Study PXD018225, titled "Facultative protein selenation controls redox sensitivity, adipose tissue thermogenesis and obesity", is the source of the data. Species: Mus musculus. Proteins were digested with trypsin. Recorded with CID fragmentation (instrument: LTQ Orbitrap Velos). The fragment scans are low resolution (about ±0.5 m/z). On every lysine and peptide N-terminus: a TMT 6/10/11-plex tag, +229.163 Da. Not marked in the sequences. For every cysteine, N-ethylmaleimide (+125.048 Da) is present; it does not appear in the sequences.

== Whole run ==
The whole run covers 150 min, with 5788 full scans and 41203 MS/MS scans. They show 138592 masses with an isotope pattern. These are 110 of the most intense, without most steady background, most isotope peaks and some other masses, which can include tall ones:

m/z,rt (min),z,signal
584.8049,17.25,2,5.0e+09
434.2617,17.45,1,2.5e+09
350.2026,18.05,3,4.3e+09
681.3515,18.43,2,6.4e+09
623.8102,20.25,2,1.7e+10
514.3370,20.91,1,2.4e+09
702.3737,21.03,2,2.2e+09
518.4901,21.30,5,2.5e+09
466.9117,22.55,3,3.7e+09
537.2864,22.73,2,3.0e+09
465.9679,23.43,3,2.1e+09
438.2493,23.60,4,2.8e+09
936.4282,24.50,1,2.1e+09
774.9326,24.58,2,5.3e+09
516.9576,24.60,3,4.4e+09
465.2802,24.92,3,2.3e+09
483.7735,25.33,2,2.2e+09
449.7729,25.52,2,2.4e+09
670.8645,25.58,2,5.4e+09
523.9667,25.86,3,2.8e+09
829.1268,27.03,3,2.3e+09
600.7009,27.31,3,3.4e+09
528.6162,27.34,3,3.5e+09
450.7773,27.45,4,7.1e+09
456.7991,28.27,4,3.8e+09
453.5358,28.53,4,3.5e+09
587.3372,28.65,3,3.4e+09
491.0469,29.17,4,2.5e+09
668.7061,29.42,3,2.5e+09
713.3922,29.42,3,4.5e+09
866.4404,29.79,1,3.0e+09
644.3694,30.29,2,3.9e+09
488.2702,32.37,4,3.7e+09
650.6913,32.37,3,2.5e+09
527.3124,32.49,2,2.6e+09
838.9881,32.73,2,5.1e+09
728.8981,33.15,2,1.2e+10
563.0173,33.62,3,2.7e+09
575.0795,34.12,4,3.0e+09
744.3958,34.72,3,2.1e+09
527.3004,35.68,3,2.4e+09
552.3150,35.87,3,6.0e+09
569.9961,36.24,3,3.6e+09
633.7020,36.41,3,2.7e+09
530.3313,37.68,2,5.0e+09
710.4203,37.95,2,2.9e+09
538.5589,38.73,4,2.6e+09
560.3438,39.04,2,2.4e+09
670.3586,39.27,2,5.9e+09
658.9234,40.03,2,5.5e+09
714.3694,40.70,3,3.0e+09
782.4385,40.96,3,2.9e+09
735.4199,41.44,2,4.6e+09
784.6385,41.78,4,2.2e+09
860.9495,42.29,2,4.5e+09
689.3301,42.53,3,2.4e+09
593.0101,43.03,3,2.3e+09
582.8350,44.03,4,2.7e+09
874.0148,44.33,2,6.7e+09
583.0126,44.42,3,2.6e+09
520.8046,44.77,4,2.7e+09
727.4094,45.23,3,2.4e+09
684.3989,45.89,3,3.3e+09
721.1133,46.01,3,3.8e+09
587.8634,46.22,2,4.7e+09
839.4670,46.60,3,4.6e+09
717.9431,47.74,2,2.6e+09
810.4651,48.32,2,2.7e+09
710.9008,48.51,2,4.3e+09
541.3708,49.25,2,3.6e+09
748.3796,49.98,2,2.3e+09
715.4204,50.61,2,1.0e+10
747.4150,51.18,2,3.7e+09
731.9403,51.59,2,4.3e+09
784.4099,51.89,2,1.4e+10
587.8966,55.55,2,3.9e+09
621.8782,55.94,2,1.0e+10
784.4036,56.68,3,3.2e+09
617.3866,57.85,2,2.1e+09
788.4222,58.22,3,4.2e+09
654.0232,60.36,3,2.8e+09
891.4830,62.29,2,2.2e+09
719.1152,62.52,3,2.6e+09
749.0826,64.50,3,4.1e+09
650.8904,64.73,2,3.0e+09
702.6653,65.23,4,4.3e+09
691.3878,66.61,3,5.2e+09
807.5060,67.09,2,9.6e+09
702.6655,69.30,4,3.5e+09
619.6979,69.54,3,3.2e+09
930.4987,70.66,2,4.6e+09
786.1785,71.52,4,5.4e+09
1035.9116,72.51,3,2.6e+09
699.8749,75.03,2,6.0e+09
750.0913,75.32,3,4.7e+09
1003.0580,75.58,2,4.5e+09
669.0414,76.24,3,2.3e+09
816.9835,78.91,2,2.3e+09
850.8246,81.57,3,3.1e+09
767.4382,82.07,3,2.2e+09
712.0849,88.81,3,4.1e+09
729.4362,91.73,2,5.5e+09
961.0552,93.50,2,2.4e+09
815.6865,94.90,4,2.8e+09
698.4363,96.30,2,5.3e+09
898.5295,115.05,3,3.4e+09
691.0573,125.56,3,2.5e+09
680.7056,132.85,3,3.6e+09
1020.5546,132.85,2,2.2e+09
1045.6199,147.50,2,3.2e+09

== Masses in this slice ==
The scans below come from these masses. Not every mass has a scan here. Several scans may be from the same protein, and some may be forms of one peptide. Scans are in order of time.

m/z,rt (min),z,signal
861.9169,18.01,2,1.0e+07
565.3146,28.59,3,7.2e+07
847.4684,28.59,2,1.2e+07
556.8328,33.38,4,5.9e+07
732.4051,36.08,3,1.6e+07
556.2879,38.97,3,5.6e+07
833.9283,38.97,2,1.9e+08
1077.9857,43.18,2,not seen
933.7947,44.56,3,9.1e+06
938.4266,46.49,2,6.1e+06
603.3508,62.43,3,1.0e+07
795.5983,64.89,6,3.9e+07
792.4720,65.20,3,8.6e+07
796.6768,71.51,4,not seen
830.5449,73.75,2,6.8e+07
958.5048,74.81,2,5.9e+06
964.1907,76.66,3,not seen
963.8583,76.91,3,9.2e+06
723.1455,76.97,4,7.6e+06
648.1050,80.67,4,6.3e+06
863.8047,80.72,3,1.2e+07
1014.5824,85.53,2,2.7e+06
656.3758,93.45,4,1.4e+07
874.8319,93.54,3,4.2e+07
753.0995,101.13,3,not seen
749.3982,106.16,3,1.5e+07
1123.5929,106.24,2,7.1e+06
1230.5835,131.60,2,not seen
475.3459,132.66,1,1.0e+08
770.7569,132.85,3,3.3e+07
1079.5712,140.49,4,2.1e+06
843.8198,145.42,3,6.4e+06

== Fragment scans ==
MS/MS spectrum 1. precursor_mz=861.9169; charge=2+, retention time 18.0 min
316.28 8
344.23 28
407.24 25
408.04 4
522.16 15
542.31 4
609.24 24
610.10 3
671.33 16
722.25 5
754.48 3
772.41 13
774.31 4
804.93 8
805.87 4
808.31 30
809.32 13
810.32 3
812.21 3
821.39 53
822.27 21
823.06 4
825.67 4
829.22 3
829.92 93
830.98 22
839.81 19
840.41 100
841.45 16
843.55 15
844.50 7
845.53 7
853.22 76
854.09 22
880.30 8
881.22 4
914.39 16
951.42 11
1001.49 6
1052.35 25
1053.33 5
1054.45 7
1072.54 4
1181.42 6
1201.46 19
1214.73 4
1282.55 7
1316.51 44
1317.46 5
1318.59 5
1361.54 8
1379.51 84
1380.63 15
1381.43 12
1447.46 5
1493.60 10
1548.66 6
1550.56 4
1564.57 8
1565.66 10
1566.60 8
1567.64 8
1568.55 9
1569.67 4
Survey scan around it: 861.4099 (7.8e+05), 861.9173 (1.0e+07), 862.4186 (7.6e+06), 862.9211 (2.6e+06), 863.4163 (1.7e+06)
Candidates, best first:
#1 NPTETAASAEDMTR | 99%
Labelled peaks: 316.28 [a1], 344.23 [b1], 407.24 [y3], 408.04 [y3 13C], 522.16 [y4], 542.31 [b3], 671.33 [b4], 722.25 [y6], 754.48 [b5-H2O], 772.41 [b5], 843.55 [b6], 844.50 [b6 13C], 853.22 [precursor-H2O^2], 880.30 [y8], 881.22 [y8 13C], 914.39 [b7], 951.42 [y9], 1001.49 [b8], 1052.35 [y10], 1053.33 [y10 13C], 1054.45 [b9-H2O], 1072.54 [b9], 1181.42 [y11], 1201.46 [b10], 1282.55 [y12], 1316.51 [b11], 1317.46 [b11 13C], 1361.54 [y13-H2O], 1379.51 [y13], 1380.63 [y13 13C], 1447.46 [b12], 1548.66 [b13]

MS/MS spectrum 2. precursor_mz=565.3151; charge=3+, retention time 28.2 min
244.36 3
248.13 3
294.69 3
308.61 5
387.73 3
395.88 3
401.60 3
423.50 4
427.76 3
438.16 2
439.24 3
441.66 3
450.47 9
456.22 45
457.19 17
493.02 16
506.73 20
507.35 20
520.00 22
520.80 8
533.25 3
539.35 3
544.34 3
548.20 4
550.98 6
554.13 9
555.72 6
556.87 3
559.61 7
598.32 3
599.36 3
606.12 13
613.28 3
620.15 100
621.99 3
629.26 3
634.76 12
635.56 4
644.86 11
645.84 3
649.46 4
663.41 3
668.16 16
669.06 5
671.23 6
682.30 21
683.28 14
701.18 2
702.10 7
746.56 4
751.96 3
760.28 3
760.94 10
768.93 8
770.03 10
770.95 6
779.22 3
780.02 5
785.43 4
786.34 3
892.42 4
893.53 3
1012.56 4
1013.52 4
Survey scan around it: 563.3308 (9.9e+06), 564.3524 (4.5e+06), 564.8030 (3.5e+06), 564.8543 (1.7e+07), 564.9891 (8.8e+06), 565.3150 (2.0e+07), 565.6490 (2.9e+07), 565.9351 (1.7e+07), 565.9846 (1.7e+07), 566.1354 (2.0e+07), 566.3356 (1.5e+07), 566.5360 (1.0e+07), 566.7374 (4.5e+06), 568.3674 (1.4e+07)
Candidates, best first:
#1 TREWPLPEPPSR | 99%
Labelled peaks: 450.47 [b5^2], 456.22 [y4], 457.19 [y4 13C], 506.73 [b6^2], 598.32 [b3-H2O], 599.36 [b3-NH3], 620.15 [b8^2], 668.16 [b9^2], 682.30 [y6], 785.43 [b4-NH3], 786.34 [b4-NH3 13C], 892.42 [y8], 1012.56 [b6]

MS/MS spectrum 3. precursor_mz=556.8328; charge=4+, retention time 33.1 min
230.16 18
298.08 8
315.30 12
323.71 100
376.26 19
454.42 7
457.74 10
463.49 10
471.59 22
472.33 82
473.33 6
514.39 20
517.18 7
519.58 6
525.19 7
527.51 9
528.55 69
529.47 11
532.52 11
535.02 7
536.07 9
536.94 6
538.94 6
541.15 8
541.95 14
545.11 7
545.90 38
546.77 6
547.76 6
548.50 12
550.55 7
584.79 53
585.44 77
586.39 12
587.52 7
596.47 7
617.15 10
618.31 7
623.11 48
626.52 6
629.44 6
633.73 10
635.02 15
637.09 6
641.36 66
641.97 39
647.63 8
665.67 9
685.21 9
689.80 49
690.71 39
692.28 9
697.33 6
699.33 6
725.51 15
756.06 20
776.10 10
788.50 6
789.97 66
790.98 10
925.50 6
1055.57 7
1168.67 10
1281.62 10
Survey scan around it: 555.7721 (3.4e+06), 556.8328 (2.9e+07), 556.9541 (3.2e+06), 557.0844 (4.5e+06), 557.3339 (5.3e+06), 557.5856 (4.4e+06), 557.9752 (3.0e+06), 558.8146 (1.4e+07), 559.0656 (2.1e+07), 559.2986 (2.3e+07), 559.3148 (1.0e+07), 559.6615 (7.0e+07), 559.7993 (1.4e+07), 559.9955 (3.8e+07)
Candidates, best first:
#1 RAGVTCIILPAENRK | 99%
Labelled peaks: 323.71 [y3^2], 376.26 [y1], 514.39 [b3], 528.55 [b7^2], 532.52 [y2], 584.79 [b8^2], 596.47 [b4-NH3], 617.15 [b14^3], 629.44 [y3-NH3], 641.36 [b9^2], 689.80 [b10^2], 697.33 [b5-NH3], 725.51 [b11^2], 756.06 [y10^2], 789.97 [b12^2], 1055.57 [b7], 1168.67 [b8], 1281.62 [b9]

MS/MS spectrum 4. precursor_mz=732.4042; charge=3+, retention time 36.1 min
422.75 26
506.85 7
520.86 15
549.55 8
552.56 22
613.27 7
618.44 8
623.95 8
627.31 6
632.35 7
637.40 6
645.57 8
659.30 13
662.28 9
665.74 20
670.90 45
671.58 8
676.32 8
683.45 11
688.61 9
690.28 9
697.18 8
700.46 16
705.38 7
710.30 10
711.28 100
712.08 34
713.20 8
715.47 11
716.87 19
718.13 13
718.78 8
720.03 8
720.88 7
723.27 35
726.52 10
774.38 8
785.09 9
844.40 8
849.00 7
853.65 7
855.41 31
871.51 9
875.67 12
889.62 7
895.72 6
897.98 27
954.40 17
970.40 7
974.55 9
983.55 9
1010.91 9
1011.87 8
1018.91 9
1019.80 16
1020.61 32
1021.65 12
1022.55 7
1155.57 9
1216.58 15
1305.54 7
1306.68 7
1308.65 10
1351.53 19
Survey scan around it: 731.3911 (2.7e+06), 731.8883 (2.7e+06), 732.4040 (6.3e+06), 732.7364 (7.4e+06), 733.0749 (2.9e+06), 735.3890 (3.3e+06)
Candidates, best first:
#1 KQEPVGQDCPELLR | 99%
Labelled peaks: 422.75 [b3^2], 520.86 [b5^2], 549.55 [b6^2 or y8^2], 613.27 [b7^2], 627.31 [y5], 670.90 [b8^2], 676.32 [y11^2], 715.47 [b2], 726.52 [precursor-H2O^3], 785.09 [b9^2], 844.40 [b3], 855.41 [y6], 897.98 [b11^2], 954.40 [b12^2], 970.40 [y7], 1010.91 [b13^2], 1155.57 [y9], 1351.53 [y11]

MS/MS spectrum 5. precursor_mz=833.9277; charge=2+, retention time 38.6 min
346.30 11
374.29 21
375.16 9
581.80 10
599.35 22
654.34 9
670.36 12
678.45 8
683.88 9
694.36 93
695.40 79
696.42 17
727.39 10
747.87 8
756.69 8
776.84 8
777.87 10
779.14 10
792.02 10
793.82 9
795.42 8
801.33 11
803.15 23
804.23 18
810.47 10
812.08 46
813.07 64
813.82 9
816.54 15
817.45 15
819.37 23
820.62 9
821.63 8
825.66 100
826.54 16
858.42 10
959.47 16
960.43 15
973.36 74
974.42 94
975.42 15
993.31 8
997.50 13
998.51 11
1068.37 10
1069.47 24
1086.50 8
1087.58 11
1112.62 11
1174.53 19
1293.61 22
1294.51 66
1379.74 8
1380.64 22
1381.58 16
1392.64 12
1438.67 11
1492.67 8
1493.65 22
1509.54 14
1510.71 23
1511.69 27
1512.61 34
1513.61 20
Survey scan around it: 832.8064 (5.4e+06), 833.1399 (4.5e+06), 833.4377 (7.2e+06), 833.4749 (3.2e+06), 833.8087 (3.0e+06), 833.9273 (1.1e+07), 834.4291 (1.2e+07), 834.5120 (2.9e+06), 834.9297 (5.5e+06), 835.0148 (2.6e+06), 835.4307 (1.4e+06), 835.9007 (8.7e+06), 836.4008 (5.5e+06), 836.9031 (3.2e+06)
Candidates, best first:
#1 GSPQAGMDLSFATR | 99%
Labelled peaks: 346.30 [a2], 374.29 [b2], 599.35 [b4], 670.36 [b5], 694.36 [y6], 727.39 [b6], 858.42 [b7], 973.36 [b8], 997.50 [y9], 1068.37 [y10], 1069.47 [b9-NH3], 1086.50 [b9], 1293.61 [y12], 1380.64 [y13], 1381.58 [y13 13C], 1492.67 [b13]

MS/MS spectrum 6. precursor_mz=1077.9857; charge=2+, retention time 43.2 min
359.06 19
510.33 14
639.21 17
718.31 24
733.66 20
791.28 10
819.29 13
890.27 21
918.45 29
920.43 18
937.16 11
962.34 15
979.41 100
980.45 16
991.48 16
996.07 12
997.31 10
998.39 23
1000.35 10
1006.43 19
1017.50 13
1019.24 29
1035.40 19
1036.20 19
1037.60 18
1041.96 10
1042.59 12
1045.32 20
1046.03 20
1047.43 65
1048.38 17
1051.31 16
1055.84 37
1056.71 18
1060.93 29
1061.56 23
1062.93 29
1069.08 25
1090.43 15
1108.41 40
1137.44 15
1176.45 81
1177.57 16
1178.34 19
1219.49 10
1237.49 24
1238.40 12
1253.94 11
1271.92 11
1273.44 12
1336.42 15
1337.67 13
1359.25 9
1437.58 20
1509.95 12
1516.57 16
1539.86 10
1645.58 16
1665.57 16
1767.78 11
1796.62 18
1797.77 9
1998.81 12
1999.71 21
Candidates, best first:
#1 EMCTVEEPNEEFTSR | 99%
Labelled peaks: 359.06 [b1], 510.33 [y4], 639.21 [y5], 718.31 [b3], 791.28 [a4], 819.29 [b4], 918.45 [b5], 962.34 [y8-NH3], 979.41 [y8], 980.45 [y8 13C], 1047.43 [b6], 1048.38 [b6 13C], 1069.08 [precursor-H2O^2], 1090.43 [y9-H2O], 1108.41 [y9], 1176.45 [b7], 1177.57 [b7 13C], 1219.49 [y10-H2O], 1237.49 [y10], 1238.40 [y10 13C], 1273.44 [b8], 1336.42 [y11], 1437.58 [y12], 1516.57 [b10], 1645.58 [b11], 1665.57 [y13], 1796.62 [y14], 1797.77 [y14 13C]

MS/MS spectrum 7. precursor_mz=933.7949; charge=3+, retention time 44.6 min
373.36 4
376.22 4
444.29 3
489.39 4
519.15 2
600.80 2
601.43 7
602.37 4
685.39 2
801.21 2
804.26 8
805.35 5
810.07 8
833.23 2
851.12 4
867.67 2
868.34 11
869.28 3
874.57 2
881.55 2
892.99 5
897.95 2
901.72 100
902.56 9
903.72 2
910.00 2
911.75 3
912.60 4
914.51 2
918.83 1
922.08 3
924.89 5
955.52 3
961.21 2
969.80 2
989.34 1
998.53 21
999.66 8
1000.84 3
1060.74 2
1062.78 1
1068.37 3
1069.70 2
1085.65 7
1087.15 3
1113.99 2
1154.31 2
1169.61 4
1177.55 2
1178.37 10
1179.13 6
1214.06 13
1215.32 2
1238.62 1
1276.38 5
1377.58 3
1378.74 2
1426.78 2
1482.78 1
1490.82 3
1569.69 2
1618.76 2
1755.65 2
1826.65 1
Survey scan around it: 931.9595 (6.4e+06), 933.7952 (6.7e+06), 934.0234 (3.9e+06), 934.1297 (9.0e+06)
Candidates, best first:
#1 TNGVPEQIGLDESGGGGGSDLGEAPTR | 90%
Labelled peaks: 373.36 [y3], 444.29 [y4], 601.43 [b4], 955.52 [b7], 1085.65 [b21^2], 1178.37 [y25^2], 1214.06 [b24^2]

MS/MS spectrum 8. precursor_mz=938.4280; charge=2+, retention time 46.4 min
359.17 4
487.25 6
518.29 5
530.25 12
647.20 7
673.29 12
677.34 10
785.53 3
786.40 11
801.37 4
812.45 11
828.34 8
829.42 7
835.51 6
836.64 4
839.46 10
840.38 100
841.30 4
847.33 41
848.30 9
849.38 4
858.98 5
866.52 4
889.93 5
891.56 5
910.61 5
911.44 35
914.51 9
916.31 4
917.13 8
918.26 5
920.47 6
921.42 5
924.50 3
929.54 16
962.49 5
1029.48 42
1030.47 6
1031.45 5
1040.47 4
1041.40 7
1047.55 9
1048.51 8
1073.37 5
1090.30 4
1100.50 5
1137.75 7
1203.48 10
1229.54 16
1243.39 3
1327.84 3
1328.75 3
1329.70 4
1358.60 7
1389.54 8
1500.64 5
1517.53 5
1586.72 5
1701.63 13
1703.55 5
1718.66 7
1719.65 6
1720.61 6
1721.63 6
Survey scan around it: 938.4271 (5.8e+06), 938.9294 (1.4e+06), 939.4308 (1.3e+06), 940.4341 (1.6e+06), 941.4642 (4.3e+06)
Candidates, best first:
#1 EQWIQDAEECDR | 99%
Labelled peaks: 359.17 [b1], 487.25 [b2], 518.29 [y3], 647.20 [y4], 673.29 [b3], 786.40 [b4], 847.33 [y6], 848.30 [y6 13C], 914.51 [b5], 929.54 [precursor-H2O^2], 1029.48 [b6], 1030.47 [b6 13C], 1073.37 [y8-NH3], 1090.30 [y8], 1100.50 [b7], 1203.48 [y9], 1229.54 [b8], 1358.60 [b9], 1389.54 [y10], 1500.64 [y11-NH3], 1517.53 [y11], 1586.72 [b10], 1701.63 [b11]

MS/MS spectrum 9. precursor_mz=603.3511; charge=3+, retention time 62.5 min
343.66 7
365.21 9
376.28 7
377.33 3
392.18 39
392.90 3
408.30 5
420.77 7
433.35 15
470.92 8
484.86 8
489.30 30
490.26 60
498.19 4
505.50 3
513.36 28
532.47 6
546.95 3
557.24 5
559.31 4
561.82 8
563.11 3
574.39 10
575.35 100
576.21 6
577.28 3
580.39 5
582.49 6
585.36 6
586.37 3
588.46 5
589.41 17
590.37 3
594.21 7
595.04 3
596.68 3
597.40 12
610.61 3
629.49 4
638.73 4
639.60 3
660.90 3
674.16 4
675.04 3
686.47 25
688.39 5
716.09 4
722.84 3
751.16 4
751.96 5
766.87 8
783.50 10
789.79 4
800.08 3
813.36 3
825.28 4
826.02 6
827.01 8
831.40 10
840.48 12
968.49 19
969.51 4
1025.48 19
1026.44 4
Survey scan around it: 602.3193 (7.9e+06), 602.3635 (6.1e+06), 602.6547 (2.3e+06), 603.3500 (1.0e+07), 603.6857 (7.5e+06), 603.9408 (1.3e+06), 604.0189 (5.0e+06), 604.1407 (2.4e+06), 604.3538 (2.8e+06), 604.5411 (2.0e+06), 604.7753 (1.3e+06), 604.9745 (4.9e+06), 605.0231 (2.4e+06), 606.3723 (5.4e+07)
Candidates, best first:
#1 ILCFHGPPGVGK | 99%
Labelled peaks: 376.28 [y1], 392.18 [y6^2], 420.77 [y7^2], 433.35 [y2], 484.86 [b5^2], 489.30 [y8^2 or y11^3], 513.36 [b6^2], 532.47 [y3], 561.82 [b7^2], 589.41 [y4], 590.37 [y4 13C], 597.40 [precursor-H2O^3], 686.47 [y5], 688.39 [b10^2], 783.50 [y6], 831.40 [b4], 840.48 [y7], 968.49 [b5], 969.51 [b5 13C], 1025.48 [b6], 1026.44 [b6 13C]

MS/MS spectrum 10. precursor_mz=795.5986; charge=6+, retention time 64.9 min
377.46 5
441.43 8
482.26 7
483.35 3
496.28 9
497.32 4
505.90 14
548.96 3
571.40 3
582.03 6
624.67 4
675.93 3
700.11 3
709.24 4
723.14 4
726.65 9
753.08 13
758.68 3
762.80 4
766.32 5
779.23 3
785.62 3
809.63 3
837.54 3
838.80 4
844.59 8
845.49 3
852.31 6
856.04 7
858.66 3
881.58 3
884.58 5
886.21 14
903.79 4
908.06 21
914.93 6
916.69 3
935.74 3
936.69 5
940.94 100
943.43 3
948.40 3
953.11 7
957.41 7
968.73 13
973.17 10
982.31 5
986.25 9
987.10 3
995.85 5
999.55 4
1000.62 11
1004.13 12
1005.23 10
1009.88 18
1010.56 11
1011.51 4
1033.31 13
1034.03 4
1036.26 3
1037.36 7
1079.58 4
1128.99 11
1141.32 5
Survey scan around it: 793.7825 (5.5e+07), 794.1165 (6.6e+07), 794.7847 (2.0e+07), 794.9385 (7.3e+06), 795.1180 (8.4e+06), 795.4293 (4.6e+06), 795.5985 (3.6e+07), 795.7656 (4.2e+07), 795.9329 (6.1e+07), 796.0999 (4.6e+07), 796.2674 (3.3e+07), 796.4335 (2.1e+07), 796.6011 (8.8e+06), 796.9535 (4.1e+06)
Candidates, best first: unidentified

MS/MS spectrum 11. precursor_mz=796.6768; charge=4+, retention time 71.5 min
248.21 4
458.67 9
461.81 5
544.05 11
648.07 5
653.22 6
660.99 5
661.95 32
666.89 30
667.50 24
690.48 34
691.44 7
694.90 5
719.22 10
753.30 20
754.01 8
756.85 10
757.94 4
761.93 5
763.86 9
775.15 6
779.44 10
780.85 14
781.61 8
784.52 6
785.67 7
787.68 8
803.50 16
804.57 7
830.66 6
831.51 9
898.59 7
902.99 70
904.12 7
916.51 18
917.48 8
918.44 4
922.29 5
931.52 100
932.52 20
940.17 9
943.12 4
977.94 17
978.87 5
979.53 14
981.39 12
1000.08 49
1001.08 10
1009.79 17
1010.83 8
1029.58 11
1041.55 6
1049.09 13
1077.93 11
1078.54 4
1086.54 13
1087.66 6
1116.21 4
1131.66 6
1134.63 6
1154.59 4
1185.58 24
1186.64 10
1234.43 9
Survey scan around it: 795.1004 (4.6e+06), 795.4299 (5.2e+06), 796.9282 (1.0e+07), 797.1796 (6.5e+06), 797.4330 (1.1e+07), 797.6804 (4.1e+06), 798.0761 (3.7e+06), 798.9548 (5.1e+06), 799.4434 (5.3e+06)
Candidates, best first: no reliable match

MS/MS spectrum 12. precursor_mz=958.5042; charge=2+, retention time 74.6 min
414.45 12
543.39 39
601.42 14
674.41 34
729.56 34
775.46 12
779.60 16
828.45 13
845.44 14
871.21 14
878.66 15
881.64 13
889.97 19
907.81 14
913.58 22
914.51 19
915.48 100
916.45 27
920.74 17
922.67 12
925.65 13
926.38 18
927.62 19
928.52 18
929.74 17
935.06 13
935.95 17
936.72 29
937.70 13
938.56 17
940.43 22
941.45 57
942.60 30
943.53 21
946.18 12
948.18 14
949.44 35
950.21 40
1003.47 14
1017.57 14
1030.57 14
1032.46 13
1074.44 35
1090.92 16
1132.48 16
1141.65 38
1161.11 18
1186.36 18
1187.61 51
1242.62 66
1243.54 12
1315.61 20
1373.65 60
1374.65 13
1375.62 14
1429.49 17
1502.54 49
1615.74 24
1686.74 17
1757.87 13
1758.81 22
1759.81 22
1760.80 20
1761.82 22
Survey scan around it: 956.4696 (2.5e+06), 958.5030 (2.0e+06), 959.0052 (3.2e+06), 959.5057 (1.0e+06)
Candidates, best first:
#1 ALEMTCAIQNQLAR | 99%
Labelled peaks: 414.45 [b2], 543.39 [b3], 601.42 [y5], 674.41 [b4], 729.56 [y6], 775.46 [b5], 913.58 [y8], 949.44 [precursor-H2O^2], 1003.47 [b6], 1074.44 [b7], 1141.65 [y9], 1187.61 [b8], 1242.62 [y10], 1243.54 [y10 13C], 1315.61 [b9], 1373.65 [y11], 1374.65 [y11 13C], 1502.54 [y12], 1615.74 [y13]

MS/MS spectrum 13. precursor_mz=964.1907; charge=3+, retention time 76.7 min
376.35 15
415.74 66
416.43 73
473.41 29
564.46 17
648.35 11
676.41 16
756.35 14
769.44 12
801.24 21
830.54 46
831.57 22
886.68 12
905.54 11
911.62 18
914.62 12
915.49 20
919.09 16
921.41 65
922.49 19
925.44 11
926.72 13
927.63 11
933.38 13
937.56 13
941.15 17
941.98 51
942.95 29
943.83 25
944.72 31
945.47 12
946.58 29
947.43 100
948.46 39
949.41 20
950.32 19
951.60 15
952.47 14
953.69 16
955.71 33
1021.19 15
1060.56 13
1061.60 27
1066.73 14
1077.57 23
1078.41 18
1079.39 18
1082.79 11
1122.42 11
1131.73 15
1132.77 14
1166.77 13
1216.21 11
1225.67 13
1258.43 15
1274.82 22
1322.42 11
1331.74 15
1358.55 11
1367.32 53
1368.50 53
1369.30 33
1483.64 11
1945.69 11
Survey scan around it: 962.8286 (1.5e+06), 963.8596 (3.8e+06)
Candidates, best first:
#1 LTN[+0.9840]ENLYFEELYADDPKK | 40%
#2 LTNEN[+0.9840]LYFEELYADDPKK | 20%
#3 LTNENLYFEELYADDPKK with an M+1 precursor | 10%
Labelled peaks, assuming the first: 376.35 [y1], 415.74 [y3^2], 416.43 [a2], 473.41 [y4^2], 830.54 [y3], 831.57 [y3 13C], 915.49 [b6], 945.47 [y4], 1060.56 [y5 or b7-H2O], 1061.60 [b7-NH3], 1079.39 [b16^2], 1131.73 [y6], 1132.77 [y6 13C], 1166.77 [y15^2], 1225.67 [b8], 1258.43 [b17^2], 1274.82 [y17^2], 1483.64 [b10]

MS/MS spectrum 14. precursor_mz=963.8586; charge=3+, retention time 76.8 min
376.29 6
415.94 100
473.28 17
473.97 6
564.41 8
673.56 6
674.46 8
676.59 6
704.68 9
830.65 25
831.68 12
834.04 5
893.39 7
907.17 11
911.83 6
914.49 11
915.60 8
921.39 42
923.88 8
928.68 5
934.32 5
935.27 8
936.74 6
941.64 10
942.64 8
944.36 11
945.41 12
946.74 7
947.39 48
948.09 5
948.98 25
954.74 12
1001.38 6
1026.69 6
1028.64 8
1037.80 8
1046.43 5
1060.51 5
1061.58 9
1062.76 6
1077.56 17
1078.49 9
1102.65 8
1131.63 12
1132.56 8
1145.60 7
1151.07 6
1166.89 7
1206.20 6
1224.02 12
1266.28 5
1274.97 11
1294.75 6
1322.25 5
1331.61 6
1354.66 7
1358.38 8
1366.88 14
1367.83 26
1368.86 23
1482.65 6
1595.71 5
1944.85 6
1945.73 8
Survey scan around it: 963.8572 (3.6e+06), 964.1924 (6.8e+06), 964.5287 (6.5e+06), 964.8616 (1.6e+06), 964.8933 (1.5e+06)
Candidates, best first:
#1 LTNENLYFEELYADDPKK | 99%
Labelled peaks: 376.29 [y1], 415.94 [y3^2], 473.28 [y4^2], 704.68 [y8^2], 830.65 [y3], 831.68 [y3 13C], 907.17 [y11^2], 914.49 [b6], 945.41 [y4], 1077.56 [b7], 1078.49 [b7 13C], 1131.63 [y6], 1132.56 [y6 13C], 1224.02 [y16^2], 1294.75 [y7], 1482.65 [b10], 1595.71 [b11], 1944.85 [b14], 1945.73 [b14 13C]

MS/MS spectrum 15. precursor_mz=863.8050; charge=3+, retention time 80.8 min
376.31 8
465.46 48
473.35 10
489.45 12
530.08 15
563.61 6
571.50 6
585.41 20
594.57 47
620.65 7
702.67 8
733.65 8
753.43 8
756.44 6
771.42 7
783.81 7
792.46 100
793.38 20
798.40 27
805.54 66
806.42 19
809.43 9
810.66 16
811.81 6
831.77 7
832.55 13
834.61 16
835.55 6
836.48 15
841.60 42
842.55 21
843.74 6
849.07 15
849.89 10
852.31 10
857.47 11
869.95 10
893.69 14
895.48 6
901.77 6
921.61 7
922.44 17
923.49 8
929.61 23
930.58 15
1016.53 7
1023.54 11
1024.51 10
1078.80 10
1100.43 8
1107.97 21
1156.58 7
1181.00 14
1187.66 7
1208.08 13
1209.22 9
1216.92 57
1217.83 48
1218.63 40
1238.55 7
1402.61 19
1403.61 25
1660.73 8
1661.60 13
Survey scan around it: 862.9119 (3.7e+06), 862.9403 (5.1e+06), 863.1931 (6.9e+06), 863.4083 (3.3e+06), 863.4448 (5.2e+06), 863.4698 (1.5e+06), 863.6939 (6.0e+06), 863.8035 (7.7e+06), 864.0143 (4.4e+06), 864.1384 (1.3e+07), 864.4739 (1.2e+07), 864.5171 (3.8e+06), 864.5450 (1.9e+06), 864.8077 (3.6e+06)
Candidates, best first:
#1 GFCFITYTDEEPVKK | 99%
Labelled peaks: 376.31 [y1], 465.46 [y4^2], 530.08 [y5^2], 594.57 [y11^3 or y6^2], 702.67 [y8^2], 733.65 [y2], 783.81 [y9^2], 809.43 [b4], 832.55 [y3], 834.61 [y10^2], 922.44 [b5], 923.49 [b5 13C], 929.61 [y4], 930.58 [y4 13C], 1023.54 [b6], 1078.80 [y13^2], 1107.97 [b14^2], 1187.66 [y6], 1402.61 [b9], 1403.61 [y8], 1660.73 [b11]

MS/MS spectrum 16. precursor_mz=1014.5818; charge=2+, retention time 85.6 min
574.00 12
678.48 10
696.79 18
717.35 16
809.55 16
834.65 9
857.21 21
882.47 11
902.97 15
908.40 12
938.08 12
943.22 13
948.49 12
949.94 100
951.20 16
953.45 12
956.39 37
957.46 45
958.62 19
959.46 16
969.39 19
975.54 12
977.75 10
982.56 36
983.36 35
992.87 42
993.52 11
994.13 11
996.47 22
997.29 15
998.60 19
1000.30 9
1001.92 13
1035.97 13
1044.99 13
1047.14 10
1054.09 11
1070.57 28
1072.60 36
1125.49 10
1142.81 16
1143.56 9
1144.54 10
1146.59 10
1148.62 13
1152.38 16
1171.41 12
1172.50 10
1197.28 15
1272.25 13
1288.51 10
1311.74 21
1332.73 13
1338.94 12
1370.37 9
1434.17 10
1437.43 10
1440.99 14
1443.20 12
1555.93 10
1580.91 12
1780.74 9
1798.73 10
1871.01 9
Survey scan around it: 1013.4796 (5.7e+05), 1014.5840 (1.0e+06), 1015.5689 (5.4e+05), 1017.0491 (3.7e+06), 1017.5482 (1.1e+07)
Candidates, best first:
#1 AFPGDELLPEVSAPK | 30%
Labelled peaks: 717.35 [b5], 956.39 [y7], 1072.60 [b8], 1311.74 [y10], 1555.93 [b13], 1580.91 [y13]

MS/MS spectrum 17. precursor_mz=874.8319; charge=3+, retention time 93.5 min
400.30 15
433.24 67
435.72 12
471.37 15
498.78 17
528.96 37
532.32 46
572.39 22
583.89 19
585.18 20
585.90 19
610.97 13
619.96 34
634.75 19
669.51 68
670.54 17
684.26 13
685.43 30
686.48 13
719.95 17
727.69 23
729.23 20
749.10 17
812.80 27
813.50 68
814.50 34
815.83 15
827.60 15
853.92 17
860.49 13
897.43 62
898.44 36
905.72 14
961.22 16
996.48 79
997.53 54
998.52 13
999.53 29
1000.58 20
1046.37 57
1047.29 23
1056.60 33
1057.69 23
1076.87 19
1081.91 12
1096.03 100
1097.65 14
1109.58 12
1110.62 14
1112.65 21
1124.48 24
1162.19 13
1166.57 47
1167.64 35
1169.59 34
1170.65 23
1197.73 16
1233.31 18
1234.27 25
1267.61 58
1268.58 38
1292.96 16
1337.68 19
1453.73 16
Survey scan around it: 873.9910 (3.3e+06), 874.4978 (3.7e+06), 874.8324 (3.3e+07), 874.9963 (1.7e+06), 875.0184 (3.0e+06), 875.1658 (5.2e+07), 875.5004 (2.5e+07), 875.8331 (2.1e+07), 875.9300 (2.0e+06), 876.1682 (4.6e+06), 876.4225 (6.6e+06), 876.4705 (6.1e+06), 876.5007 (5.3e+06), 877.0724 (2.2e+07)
Candidates, best first:
#1 AVATLQGEGLSVTGIVCHVGK | 99%
Labelled peaks: 400.30 [b2], 433.24 [y2], 471.37 [b3], 498.78 [y6^2], 532.32 [y3], 572.39 [b4], 583.89 [y8^2], 585.18 [y14^3 or b10^2], 619.96 [b11-H2O^2], 669.51 [y4 or b12-H2O^2], 685.43 [b5], 686.48 [b5 13C], 719.95 [b13-H2O^2], 727.69 [y11^2], 812.80 [y13^2], 813.50 [b6], 814.50 [b6 13C], 897.43 [y5], 898.44 [y5 13C], 905.72 [y15^2], 996.48 [y6], 997.53 [y6 13C], 999.53 [b8], 1000.58 [b8 13C], 1046.37 [b18^2], 1056.60 [b9], 1057.69 [b9 13C], 1076.87 [y18^2], 1096.03 [b19^2], 1109.58 [y7], 1124.48 [b20^2], 1166.57 [y8], 1167.64 [y8 13C], 1169.59 [b10], 1170.65 [b10 13C], 1267.61 [y9], 1268.58 [y9 13C], 1337.68 [b12-H2O], 1453.73 [y11]

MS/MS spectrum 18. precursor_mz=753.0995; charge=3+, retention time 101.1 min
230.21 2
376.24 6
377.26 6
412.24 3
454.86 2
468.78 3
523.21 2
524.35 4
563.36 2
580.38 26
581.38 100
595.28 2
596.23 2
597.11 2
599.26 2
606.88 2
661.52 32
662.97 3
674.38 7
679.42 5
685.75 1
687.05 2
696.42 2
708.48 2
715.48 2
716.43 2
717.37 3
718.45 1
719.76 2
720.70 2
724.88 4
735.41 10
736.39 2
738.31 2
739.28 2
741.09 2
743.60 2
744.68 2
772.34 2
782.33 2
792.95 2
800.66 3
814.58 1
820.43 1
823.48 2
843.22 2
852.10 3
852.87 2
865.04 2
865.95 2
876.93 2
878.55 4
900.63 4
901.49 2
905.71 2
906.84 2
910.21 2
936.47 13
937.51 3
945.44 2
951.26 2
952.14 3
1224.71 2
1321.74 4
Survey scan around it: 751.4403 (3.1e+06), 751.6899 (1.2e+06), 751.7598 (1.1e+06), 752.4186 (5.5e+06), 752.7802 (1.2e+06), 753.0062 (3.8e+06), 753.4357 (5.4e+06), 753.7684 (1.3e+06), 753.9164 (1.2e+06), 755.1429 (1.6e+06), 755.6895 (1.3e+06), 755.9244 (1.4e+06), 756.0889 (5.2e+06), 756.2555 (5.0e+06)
Candidates, best first:
#1 DHLVEIPPNLPSSLVELR | 90%
Labelled peaks: 412.24 [b5^2], 468.78 [b6^2], 661.52 [y12^2], 679.42 [b10^2], 716.43 [y6], 900.63 [y8], 901.49 [y8 13C], 936.47 [b6], 937.51 [b6 13C], 1321.74 [y12]

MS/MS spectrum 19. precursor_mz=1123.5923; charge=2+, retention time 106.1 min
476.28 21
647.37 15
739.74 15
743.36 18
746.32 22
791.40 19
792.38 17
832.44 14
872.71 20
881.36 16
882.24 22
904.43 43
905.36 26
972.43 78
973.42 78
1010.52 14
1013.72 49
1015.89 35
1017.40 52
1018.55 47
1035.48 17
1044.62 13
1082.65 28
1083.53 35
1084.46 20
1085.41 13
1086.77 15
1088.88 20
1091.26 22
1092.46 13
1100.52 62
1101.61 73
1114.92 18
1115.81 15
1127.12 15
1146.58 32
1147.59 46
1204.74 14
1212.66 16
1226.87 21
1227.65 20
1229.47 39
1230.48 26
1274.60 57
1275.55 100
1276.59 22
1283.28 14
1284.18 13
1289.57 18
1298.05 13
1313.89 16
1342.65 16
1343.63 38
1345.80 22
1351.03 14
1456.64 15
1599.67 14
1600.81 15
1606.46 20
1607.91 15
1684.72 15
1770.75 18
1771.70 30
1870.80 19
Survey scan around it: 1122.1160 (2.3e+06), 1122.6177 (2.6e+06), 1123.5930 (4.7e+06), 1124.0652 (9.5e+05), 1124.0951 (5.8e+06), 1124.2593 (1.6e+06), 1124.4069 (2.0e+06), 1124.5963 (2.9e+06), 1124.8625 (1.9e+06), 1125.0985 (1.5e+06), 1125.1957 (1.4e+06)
Candidates, best first:
#1 FVSCLLEQPEVSVTGAGR | 90%
Labelled peaks: 476.28 [b2], 647.37 [y7], 746.32 [y8], 791.40 [b4], 904.43 [b5], 905.36 [b5 13C], 972.43 [y10], 1017.40 [b6], 1100.52 [y11], 1146.58 [b7], 1229.47 [y12], 1230.48 [y12 13C], 1274.60 [b8], 1342.65 [y13], 1599.67 [b11], 1600.81 [b11 13C], 1770.75 [y16]

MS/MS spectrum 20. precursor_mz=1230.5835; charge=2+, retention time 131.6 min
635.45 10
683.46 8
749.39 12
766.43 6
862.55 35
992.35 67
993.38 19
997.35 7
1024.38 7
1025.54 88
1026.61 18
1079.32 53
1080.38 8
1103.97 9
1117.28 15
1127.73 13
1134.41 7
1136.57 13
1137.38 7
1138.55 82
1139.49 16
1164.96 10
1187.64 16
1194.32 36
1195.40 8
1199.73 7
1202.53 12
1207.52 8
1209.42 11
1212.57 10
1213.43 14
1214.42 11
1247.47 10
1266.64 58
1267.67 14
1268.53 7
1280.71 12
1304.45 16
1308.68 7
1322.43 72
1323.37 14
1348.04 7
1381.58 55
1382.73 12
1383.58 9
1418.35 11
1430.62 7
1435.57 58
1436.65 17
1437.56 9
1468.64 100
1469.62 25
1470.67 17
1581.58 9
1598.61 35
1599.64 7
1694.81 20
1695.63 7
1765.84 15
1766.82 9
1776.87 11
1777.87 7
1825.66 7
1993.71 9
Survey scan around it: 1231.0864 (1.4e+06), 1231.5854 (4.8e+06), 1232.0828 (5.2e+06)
Candidates, best first:
#1 EYLNLYLQDSPEACDYGL | 99%
Labelled peaks: 635.45 [b3], 749.39 [b4], 766.43 [y6], 862.55 [b5], 992.35 [y8], 993.38 [y8 13C], 1025.54 [b6], 1026.61 [b6 13C], 1079.32 [y9], 1080.38 [y9 13C], 1138.55 [b7], 1139.49 [b7 13C], 1194.32 [y10], 1195.40 [y10 13C], 1266.64 [b8], 1267.67 [b8 13C], 1304.45 [y11-H2O], 1322.43 [y11], 1323.37 [y11 13C], 1381.58 [b9], 1382.73 [b9 13C], 1435.57 [y12], 1436.65 [y12 13C], 1468.64 [b10], 1469.62 [b10 13C], 1581.58 [y13-NH3], 1598.61 [y13], 1599.64 [y13 13C], 1694.81 [b12], 1695.63 [b12 13C], 1765.84 [b13], 1766.82 [b13 13C], 1825.66 [y15]

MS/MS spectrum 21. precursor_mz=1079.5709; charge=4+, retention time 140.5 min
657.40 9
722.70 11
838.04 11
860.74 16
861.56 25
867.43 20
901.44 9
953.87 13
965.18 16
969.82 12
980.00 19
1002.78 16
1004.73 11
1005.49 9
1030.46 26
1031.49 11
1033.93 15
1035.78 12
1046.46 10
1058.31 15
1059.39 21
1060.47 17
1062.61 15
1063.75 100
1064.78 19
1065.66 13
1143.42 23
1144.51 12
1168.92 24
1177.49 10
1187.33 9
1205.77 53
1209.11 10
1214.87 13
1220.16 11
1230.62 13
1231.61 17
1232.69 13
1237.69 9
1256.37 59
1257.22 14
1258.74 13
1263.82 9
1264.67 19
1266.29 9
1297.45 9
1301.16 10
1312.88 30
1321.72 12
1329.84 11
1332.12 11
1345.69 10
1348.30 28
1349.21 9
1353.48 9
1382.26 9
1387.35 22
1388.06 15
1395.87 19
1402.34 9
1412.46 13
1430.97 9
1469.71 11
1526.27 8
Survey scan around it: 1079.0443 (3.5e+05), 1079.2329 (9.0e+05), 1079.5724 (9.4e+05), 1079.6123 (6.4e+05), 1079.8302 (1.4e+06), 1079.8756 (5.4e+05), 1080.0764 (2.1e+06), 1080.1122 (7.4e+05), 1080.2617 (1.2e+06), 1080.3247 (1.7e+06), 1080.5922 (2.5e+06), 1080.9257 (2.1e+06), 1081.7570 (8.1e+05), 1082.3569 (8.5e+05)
Candidates, best first:
#1 VVDNPIYLSDM[+15.9949]GAALTGAESHELQDVLEETNILKR | 99%
Labelled peaks: 657.40 [b4], 867.43 [b6], 965.18 [y14^2], 1030.46 [b7], 1031.49 [b7 13C], 1205.77 [y19^2], 1230.62 [b9], 1231.61 [y8], 1232.69 [y8 13C], 1256.37 [y20^2], 1258.74 [b22^2], 1312.88 [y21^2], 1345.69 [b10], 1348.30 [y22^2], 1412.46 [y24^2]

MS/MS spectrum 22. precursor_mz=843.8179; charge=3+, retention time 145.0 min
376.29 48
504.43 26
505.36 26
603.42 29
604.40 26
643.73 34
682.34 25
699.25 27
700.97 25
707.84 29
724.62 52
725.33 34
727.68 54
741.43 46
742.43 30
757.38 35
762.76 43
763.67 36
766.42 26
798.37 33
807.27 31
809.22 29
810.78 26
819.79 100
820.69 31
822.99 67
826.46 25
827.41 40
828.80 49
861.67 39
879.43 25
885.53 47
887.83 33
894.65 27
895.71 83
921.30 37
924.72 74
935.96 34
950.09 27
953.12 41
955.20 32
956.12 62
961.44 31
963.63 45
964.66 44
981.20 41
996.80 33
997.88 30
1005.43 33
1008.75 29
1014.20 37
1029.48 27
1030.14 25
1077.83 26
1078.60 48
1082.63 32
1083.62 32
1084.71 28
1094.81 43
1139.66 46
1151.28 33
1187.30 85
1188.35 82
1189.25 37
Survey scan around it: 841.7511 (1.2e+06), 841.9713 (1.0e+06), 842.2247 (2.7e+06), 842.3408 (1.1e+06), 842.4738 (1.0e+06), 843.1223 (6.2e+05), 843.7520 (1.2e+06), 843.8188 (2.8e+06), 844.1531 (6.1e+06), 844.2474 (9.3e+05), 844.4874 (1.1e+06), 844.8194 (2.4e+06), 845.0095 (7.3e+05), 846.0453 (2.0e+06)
Candidates, best first:
#1 LGILDLLDEECKMPK | 98%
Labelled peaks: 376.29 [y1], 724.62 [y7^2], 741.43 [b5], 961.44 [y4], 963.63 [b12^2], 1029.48 [b13^2], 1077.83 [b14^2], 1082.63 [b8]

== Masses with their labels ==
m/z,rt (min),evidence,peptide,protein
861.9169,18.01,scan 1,NPTETAASAEDMTR,Sh3bp1
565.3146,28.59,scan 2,TREWPLPEPPSR,Lmf1
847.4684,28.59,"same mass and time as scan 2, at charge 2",TREWPLPEPPSR,Lmf1
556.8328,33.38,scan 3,RAGVTCIILPAENRK,Lonp1
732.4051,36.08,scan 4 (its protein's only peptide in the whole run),KQEPVGQDCPELLR,Mlkl (rests on one peptide)
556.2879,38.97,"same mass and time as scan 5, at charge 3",GSPQAGMDLSFATR,Sntb1
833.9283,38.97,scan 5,GSPQAGMDLSFATR,Sntb1
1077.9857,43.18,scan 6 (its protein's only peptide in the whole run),EMCTVEEPNEEFTSR,Clock (rests on one peptide)
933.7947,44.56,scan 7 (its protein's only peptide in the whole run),TNGVPEQIGLDESGGGGGSDLGEAPTR,Cdk16 (rests on one peptide)
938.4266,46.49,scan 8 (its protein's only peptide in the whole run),EQWIQDAEECDR,Prpf6 (rests on one peptide)
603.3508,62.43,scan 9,ILCFHGPPGVGK,Lonp1
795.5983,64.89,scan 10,unknown,-
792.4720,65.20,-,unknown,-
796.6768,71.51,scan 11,unknown,-
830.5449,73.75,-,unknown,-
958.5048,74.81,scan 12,ALEMTCAIQNQLAR,Sh3bp1
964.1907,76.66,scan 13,LTN[+0.9840]ENLYFEELYADDPKK (only a guess),"Myo5a, if the peptide is right"
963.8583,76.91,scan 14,LTNENLYFEELYADDPKK,Myo5a
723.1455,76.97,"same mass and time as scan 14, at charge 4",LTNENLYFEELYADDPKK,Myo5a
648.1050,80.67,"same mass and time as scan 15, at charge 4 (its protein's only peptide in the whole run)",GFCFITYTDEEPVKK,Hnrnpdl (rests on one peptide)
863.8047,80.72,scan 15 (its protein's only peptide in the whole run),GFCFITYTDEEPVKK,Hnrnpdl (rests on one peptide)
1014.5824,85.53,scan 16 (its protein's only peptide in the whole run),AFPGDELLPEVSAPK (only a guess),"Lrrc27, if the peptide is right (rests on one peptide)"
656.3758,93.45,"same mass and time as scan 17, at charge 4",AVATLQGEGLSVTGIVCHVGK,Dhrs4
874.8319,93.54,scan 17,AVATLQGEGLSVTGIVCHVGK,Dhrs4
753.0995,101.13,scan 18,DHLVEIPPNLPSSLVELR,Bgn
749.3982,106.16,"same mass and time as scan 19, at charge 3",FVSCLLEQPEVSVTGAGR,Rab3gap1
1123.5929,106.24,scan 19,FVSCLLEQPEVSVTGAGR,Rab3gap1
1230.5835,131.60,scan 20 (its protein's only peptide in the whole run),EYLNLYLQDSPEACDYGL,Gsto1 (rests on one peptide)
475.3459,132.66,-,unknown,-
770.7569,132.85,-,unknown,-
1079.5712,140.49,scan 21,VVDNPIYLSDM[+15.9949]GAALTGAESHELQDVLEETNILKR,Lonp1
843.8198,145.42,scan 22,LGILDLLDEECKMPK,Myo5a

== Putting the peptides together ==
- Scans 1 and 12: 2 peptides of SH3 domain-binding protein 1 (Sh3bp1, A2A5V2). These scans cover residues 97-110 and 541-554 of its 584 residues.
- Scans 3, 9 and 21: 3 peptides of Lon protease homolog, mitochondrial (Lonp1, Q8CGK3). These scans cover residues 313-347, 507-518 and 893-907 of its 949 residues.
- Scans 14 and 22: 2 peptides of Unconventional myosin-Va (Myo5a, Q99104). These scans cover residues 503-517 and 1381-1398 of its 1853 residues. Scan 13 may belong here too.